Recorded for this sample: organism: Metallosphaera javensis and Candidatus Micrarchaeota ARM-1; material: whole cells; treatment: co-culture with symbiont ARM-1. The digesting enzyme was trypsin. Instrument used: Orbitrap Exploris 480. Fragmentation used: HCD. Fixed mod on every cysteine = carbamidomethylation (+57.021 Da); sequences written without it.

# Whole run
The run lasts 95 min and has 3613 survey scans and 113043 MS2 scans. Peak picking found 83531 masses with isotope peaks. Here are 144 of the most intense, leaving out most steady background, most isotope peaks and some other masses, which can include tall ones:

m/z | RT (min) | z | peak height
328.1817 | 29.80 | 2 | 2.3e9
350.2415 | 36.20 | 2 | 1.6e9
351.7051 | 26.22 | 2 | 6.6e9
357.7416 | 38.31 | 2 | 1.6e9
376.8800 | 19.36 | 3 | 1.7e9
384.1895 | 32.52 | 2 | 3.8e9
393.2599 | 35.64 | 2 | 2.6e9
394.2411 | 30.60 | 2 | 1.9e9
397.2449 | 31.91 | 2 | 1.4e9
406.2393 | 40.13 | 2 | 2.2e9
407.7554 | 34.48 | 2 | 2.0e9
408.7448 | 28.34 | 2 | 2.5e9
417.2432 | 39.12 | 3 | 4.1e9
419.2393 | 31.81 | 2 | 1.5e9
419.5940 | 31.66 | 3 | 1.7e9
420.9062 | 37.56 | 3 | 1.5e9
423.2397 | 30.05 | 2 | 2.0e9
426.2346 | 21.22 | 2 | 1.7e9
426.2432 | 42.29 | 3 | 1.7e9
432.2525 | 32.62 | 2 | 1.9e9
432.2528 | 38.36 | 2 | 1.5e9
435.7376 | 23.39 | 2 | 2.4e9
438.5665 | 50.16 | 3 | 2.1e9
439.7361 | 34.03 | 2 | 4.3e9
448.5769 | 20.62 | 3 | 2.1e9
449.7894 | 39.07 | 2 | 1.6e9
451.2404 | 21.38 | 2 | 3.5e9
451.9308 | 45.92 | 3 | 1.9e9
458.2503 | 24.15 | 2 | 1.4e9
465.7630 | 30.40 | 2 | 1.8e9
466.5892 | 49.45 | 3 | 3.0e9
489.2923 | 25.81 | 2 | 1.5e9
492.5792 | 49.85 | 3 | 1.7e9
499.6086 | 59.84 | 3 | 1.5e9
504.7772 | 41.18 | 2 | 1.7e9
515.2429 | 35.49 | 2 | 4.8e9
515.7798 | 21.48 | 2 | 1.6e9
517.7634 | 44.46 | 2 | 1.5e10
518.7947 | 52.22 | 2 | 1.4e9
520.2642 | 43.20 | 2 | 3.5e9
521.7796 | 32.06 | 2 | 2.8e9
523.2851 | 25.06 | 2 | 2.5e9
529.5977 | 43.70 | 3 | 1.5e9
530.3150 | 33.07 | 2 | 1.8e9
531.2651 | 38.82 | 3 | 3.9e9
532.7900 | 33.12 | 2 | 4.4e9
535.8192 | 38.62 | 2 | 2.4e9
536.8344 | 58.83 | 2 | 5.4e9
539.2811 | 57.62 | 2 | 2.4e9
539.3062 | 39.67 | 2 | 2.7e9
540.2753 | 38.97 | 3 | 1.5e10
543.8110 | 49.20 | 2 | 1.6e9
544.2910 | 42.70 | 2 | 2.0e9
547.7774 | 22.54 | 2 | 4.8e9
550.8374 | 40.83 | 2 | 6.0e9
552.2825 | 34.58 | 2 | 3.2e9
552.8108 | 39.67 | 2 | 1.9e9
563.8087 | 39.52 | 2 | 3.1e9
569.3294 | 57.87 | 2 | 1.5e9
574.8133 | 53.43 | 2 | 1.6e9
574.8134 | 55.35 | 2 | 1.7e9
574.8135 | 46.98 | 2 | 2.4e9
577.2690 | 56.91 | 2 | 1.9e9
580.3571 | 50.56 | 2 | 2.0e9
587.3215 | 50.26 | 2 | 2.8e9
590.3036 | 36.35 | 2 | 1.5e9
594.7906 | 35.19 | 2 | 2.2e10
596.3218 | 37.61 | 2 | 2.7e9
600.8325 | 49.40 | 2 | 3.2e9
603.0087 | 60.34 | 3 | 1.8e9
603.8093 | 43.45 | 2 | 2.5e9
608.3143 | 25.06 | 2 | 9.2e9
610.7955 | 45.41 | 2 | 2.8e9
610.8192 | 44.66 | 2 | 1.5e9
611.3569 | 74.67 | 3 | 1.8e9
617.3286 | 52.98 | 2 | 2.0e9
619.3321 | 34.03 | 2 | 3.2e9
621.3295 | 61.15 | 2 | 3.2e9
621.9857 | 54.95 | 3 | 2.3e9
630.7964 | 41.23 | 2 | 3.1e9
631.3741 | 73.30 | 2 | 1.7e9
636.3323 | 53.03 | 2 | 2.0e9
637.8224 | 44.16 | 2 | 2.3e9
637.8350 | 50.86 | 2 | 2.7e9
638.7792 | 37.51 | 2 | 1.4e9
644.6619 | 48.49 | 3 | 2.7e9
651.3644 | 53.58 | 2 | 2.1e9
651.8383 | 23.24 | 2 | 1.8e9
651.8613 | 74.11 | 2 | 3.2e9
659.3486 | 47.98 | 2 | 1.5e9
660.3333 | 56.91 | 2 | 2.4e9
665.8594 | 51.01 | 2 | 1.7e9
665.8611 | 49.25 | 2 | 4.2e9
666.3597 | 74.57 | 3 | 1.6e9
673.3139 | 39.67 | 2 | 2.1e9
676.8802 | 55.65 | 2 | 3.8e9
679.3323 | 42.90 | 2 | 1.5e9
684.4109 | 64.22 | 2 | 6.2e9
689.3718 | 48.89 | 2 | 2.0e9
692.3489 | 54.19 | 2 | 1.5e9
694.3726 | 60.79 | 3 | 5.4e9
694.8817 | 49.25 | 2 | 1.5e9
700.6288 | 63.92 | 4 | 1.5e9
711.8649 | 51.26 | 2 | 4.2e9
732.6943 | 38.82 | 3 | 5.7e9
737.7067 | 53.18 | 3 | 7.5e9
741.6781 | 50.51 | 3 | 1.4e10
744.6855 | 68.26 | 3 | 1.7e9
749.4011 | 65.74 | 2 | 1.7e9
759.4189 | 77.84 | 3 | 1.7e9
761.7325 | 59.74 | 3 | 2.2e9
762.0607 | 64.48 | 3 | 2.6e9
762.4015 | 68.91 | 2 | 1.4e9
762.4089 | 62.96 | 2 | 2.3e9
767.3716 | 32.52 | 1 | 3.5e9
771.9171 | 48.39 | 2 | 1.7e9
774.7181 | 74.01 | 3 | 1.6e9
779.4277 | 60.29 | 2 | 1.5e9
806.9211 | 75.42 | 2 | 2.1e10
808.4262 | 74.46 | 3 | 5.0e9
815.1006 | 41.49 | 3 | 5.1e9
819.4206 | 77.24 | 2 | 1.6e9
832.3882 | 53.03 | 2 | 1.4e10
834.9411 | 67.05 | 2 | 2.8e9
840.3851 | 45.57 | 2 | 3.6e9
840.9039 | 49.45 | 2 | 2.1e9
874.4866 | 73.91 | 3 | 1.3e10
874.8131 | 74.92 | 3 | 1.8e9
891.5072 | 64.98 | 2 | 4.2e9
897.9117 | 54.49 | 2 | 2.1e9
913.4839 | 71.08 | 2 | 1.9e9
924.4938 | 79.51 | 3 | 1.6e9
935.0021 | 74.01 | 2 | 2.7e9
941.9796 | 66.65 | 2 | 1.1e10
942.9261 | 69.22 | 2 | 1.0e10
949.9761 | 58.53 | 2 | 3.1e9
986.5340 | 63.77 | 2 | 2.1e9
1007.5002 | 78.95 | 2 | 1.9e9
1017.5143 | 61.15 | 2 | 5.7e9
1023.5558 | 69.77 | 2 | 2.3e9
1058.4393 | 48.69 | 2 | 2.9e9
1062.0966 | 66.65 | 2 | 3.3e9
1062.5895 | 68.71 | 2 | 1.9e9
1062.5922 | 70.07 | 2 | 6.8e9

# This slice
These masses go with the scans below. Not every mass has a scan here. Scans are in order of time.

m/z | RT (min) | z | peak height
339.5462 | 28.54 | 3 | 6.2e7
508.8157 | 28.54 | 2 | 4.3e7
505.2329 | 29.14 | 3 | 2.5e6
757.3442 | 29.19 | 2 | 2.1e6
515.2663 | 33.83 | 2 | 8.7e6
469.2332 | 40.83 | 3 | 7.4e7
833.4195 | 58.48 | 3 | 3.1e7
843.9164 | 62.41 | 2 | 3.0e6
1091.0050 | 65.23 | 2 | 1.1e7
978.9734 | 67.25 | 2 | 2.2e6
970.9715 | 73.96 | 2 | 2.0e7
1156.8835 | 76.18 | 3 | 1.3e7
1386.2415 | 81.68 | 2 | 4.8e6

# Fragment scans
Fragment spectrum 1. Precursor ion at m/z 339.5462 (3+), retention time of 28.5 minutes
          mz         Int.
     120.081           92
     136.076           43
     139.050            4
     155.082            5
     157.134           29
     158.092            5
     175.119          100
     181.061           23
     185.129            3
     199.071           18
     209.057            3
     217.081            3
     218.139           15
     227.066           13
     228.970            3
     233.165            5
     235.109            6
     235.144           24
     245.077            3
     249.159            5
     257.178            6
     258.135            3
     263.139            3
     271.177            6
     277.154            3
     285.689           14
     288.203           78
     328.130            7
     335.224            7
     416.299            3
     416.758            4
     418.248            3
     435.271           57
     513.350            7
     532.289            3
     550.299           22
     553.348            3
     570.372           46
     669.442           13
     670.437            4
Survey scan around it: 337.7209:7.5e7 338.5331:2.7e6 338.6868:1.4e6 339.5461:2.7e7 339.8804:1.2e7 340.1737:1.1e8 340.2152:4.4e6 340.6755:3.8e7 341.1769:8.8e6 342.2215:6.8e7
Fragment assignments: y1 175.12, y3 416.30, y4 513.35, y4 2+ 257.18, y5 570.37, y5 2+ 285.69, y6 669.44, y6 2+ 335.22, y7 2+ 416.76, b2 185.13, y1-NH3 158.09, y5-NH3 553.35, a2 157.13, internal GP 155.08, internal YV-CO 235.14, internal LY-CO 249.16, internal YV 263.14, internal LY 277.15, immonium Y 136.08
Proposed sequence: ALYVGPLKR (95%)

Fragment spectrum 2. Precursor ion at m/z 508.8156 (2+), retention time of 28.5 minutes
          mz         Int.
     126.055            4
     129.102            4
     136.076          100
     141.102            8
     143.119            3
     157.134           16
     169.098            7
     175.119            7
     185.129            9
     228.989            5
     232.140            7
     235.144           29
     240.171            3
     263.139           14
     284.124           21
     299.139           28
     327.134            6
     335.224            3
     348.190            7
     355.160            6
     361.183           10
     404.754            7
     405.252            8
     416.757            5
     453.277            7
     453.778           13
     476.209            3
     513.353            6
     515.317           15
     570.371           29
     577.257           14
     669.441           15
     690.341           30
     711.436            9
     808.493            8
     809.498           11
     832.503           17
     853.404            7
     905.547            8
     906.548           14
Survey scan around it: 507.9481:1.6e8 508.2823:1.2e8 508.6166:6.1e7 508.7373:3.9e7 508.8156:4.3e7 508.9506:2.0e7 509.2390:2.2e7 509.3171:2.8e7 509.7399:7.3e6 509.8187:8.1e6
Same neutral mass as scan 1, at another charge and at about the same time. Recurring here: scan 1's b2, y1, y4, y5, y6, y6 2+ and y7 2+.
Fragment assignments: y1 175.12, y4 513.35, y5 570.37, y6 669.44, y6 2+ 335.22, y7 832.50, y7 2+ 416.76, b2 185.13, b3 348.19, a2 157.13, internal YV-CO 235.14, internal YV 263.14, immonium Y 136.08
Proposed sequence: ALYVGPLKR (98%)

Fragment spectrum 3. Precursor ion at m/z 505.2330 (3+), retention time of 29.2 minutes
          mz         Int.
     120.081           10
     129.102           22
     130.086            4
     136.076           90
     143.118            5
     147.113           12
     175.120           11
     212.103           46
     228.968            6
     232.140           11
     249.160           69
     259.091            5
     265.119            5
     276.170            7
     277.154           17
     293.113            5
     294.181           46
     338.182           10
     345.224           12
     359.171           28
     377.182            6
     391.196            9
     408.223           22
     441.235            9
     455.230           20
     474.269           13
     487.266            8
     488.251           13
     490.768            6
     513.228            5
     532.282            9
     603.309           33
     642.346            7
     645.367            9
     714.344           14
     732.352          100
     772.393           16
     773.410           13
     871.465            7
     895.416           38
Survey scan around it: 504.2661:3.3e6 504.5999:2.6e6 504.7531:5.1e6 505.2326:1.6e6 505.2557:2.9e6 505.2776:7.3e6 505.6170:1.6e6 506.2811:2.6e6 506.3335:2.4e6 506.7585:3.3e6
Fragment assignments: y1 175.12, y2 338.18, y8 2+ 513.23, immonium Y 136.08
Proposed sequence: M[+15.9949]DLIEEGKEDYR (90%)

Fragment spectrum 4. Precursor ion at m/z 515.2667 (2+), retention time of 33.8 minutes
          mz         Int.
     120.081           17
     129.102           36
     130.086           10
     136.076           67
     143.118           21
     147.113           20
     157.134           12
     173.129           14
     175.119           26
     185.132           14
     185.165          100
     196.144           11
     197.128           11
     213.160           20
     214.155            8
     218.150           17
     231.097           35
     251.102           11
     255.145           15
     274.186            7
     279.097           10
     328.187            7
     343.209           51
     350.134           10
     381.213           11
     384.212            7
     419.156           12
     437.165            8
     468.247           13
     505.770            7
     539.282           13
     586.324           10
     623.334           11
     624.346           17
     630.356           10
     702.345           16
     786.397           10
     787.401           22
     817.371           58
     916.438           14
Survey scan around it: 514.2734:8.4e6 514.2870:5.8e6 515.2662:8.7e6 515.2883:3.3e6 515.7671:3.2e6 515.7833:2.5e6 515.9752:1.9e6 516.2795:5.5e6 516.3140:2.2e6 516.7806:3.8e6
Fragment assignments: y1 147.11, y2 218.15, y3 381.21, y4 468.25, y5 539.28, y6 702.35, y7 817.37, y8 916.44, b2 213.16, b3 328.19, y1-H2O 129.10, y1-NH3 130.09, a2 185.17, internal SY 251.10, internal DY 279.10, internal DYA 350.13, internal DYAS 437.17, immonium Y 136.08
Proposed sequence: LVDYASYAK (99%)

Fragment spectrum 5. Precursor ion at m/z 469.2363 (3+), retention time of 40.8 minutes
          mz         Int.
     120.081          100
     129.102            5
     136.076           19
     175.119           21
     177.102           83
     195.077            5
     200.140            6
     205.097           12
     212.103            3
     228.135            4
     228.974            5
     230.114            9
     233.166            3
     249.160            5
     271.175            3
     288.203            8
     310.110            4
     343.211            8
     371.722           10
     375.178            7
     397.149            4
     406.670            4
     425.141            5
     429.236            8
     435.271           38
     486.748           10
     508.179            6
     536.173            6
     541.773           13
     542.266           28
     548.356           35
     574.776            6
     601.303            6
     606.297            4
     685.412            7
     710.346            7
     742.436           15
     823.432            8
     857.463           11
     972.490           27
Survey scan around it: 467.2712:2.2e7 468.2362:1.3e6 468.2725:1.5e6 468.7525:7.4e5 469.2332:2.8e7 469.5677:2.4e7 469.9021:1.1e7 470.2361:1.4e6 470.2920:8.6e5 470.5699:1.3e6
Fragment assignments: y1 175.12, y2 288.20, y3 435.27, y4 548.36, y5 685.41, y5 2+ 343.21, y6 742.44, y6 2+ 371.72, y7 857.46, y7 2+ 429.24, y8 972.49, y8 2+ 486.75, y10 2+ 601.30, b2 205.10, y2-NH3 271.18, y9-H2O 2+ 541.77, y9-NH3 2+ 542.27, a2 177.10, internal TQ-H2O 212.10, internal TQ 230.11, internal DDGH 425.14, immonium F 120.08
Proposed sequence: GFTQDDGHIFLR (90%)

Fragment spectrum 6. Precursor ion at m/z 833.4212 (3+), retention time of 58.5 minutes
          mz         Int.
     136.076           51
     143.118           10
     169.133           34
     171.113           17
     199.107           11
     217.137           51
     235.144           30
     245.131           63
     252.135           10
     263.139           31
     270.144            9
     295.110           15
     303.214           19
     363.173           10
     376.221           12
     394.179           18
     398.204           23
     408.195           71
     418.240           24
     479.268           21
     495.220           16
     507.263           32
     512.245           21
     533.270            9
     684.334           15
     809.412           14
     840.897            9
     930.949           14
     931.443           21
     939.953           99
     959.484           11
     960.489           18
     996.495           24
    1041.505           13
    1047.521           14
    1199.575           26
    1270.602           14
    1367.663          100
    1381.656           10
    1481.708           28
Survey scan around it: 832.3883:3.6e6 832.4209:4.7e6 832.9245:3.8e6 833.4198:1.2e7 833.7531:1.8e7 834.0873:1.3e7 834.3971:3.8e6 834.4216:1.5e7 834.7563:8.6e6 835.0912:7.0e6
Fragment assignments: y2 303.21, y3 418.24, y4 533.27, y6 809.41, y8 1041.51, y10 1199.58, y11 1270.60, y12 1367.66, y12 2+ 684.33, y13 1481.71, y15 2+ 840.90, y17 2+ 939.95, y18 2+ 996.50, b2 245.13, b3 408.20, b4 507.26, y8-H2O 2+ 512.25, y17-H2O 2+ 930.95, y17-NH3 2+ 931.44, a2 217.14, a4 479.27, internal PT-CO 171.11, internal PT 199.11, internal YV-CO 235.14, internal PTA-H2O 252.14, internal YV 263.14, internal PTA 270.14, internal MY 295.11, internal YVI 376.22, internal MYV 394.18, internal PTAQ 398.20, immonium Y 136.08
Proposed sequence: LMYVIPTAQNPAGTTMYLDDRK (99%)

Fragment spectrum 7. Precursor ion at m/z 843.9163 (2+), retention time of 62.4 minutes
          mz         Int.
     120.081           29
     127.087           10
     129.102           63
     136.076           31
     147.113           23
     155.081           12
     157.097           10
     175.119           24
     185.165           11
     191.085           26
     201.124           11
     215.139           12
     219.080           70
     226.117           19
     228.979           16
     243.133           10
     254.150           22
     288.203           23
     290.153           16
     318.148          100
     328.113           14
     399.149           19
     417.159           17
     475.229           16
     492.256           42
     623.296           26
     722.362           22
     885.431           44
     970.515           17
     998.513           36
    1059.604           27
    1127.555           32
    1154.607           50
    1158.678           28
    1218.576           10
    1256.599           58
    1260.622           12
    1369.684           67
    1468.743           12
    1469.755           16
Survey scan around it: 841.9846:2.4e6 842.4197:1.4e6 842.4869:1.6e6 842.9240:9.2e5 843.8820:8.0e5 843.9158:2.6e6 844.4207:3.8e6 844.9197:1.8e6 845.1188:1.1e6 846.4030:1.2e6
Fragment assignments: y1 175.12, y4 492.26, y5 623.30, y6 722.36, y7 885.43, y8 998.51, y9 1127.56, y10 1256.60, y11 1369.68, y12 1468.74, b2 219.08, b3 318.15, y4-NH3 475.23, b2-CH4SO 155.08, b3-CH4SO 254.15, a2 191.09, a3 290.15, internal IE-CO 215.14, internal IE 243.13, immonium Y 136.08, y12 isotope 1469.76
Proposed sequence: M[+15.9949]AVIEEIYVMPGYR (99%)

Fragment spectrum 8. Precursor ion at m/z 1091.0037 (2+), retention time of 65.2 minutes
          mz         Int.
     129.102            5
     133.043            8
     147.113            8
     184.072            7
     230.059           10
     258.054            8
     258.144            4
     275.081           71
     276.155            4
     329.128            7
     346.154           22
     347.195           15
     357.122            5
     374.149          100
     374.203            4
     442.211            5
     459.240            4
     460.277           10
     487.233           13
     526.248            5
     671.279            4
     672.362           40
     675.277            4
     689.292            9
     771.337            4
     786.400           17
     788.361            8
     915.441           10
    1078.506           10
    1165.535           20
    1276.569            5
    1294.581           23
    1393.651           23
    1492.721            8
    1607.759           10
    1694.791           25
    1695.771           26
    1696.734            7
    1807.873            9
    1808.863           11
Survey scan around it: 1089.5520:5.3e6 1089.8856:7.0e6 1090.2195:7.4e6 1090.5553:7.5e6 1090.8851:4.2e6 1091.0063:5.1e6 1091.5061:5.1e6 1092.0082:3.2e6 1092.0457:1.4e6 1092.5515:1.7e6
Fragment assignments: y1 147.11, y2 276.16, y3 347.20, y4 460.28, y6 672.36, y7 786.40, y8 915.44, y9 1078.51, y10 1165.54, y11 1294.58, y12 1393.65, y13 1492.72, y14 1607.76, y15 1694.79, y16 1807.87, b2 275.08, b3 374.15, b4 487.23, b6 689.29, b7 788.36, y1-H2O 129.10, y2-H2O 258.14, y11-H2O 1276.57, b2-NH3 258.05, b3-NH3 357.12, b6-H2O 671.28, b7-NH3 771.34, a1 133.04, a3 346.15, a4 459.24, internal PDIAE 526.25, y16 isotope 1808.86
Proposed sequence: CNVISDVVESYENPDIAEK (99%)

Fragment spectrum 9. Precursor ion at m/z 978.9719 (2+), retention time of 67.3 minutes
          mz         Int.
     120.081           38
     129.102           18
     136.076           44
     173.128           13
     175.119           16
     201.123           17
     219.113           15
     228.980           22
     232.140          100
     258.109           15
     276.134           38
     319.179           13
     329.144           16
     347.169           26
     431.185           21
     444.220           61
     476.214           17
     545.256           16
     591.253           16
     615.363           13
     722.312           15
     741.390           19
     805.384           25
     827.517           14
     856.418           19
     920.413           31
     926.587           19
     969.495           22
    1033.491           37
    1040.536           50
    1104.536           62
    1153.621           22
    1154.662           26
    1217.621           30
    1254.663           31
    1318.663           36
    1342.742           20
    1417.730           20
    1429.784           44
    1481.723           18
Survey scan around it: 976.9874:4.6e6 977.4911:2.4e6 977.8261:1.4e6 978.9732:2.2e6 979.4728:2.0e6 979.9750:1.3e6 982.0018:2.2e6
Fragment assignments: y1 175.12, y2 232.14, y4 444.22, y5 591.25, y7 805.38, y8 920.41, y9 1033.49, y10 1104.54, y11 1217.62, y12 1318.66, y13 1481.72, b2 219.11, b3 276.13, b4 347.17, b5 476.21, y7-CH4SO 741.39, y8-CH4SO 856.42, y9-CH4SO 969.50, y10-CH4SO 1040.54, y11-CH4SO 1153.62, y12-CH4SO 1254.66, y13-CH4SO 1417.73, b7-H2O 722.31, internal GAE 258.11, internal AGAE 329.14, immonium F 120.08, immonium Y 136.08
Proposed sequence: FAGAEYTIALDTIM[+15.9949]PDGR (99%)

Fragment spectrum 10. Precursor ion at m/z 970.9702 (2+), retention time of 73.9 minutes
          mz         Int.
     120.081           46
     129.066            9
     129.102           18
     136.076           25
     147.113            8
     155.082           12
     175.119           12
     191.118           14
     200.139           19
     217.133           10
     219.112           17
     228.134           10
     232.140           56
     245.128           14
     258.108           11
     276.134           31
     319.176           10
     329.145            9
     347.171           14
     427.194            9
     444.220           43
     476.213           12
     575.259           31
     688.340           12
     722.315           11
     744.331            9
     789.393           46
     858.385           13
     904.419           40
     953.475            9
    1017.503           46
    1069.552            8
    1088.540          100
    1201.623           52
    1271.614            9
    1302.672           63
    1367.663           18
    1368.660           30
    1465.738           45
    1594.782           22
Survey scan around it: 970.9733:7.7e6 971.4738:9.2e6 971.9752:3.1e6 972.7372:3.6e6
Against scan 9, the neutral mass is about 16.00 Da lighter. The peaks in common include that scan's b2, b3, b4, b5, y1, y2 and y4. Moved by the same mass: that scan's y5 to 575.26, y7 to 789.39, y8 to 904.42, y9 to 1017.50, y10 to 1088.54.
Fragment assignments: y1 175.12, y2 232.14, y4 444.22, y5 575.26, y6 688.34, y7 789.39, y8 904.42, y9 1017.50, y10 1088.54, y11 1201.62, y12 1302.67, y13 1465.74, b2 219.11, b3 276.13, b4 347.17, b5 476.21, b15 1594.78, y4-NH3 427.19, b7-H2O 722.32, a2 191.12, a4 319.18, internal AG 129.07, internal GAE 258.11, internal AGAE 329.15, immonium F 120.08, immonium Y 136.08
Proposed sequence: FAGAEYTIALDTIMPDGR (99%)

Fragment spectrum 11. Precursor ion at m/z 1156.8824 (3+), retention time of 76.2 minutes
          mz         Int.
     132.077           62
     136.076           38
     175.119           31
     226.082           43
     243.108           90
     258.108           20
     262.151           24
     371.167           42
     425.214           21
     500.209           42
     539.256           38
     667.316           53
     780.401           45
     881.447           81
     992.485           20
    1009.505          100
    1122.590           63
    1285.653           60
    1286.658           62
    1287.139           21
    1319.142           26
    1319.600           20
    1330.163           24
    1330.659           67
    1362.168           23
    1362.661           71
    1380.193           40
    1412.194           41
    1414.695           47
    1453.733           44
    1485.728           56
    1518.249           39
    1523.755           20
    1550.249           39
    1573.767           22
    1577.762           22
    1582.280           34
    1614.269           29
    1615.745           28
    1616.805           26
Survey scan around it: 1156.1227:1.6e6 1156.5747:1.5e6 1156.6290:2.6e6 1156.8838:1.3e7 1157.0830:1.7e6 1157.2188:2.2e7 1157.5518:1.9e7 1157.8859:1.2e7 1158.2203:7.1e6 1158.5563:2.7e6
Fragment assignments: y1 175.12, y2 262.15, y3 425.21, y4 539.26, y5 667.32, y6 780.40, y7 881.45, y8 1009.51, y9 1122.59, y10 1285.65, y11 1414.70, y12 1577.76, b2 243.11, b3 371.17, y8-NH3 992.49, b2-NH3 226.08, immonium Y 136.08, y10 isotope 1286.66
Proposed sequence: NQQDFISAIDRDVIM[+15.9949]EYEYLQTLQNYSR (99%)

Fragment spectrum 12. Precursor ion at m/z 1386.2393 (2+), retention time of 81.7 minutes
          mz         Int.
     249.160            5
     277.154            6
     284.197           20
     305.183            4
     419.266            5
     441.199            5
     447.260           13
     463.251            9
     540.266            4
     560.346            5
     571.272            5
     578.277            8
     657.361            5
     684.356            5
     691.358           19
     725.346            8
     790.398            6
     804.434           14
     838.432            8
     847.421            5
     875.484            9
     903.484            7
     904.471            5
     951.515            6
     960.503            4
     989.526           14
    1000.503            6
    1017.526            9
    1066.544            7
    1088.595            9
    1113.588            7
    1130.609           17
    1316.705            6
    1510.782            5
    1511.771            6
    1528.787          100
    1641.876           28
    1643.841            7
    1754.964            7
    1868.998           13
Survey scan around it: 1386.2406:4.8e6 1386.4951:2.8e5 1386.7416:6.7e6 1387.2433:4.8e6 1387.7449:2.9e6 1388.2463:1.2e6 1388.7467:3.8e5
Fragment assignments: none made
Proposed sequence: no reliable match

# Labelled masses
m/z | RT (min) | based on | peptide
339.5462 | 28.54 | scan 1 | ALYVGPLKR
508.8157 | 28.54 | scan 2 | ALYVGPLKR
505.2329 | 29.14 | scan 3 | M[+15.9949]DLIEEGKEDYR
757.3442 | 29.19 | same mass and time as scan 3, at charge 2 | M[+15.9949]DLIEEGKEDYR
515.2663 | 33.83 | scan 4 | LVDYASYAK
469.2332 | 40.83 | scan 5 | GFTQDDGHIFLR
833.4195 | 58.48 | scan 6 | LMYVIPTAQNPAGTTMYLDDRK
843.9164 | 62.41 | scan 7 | M[+15.9949]AVIEEIYVMPGYR
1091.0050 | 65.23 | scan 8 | CNVISDVVESYENPDIAEK
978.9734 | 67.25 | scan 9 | FAGAEYTIALDTIM[+15.9949]PDGR
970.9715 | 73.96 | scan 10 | FAGAEYTIALDTIMPDGR
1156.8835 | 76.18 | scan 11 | NQQDFISAIDRDVIM[+15.9949]EYEYLQTLQNYSR
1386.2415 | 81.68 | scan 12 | not assigned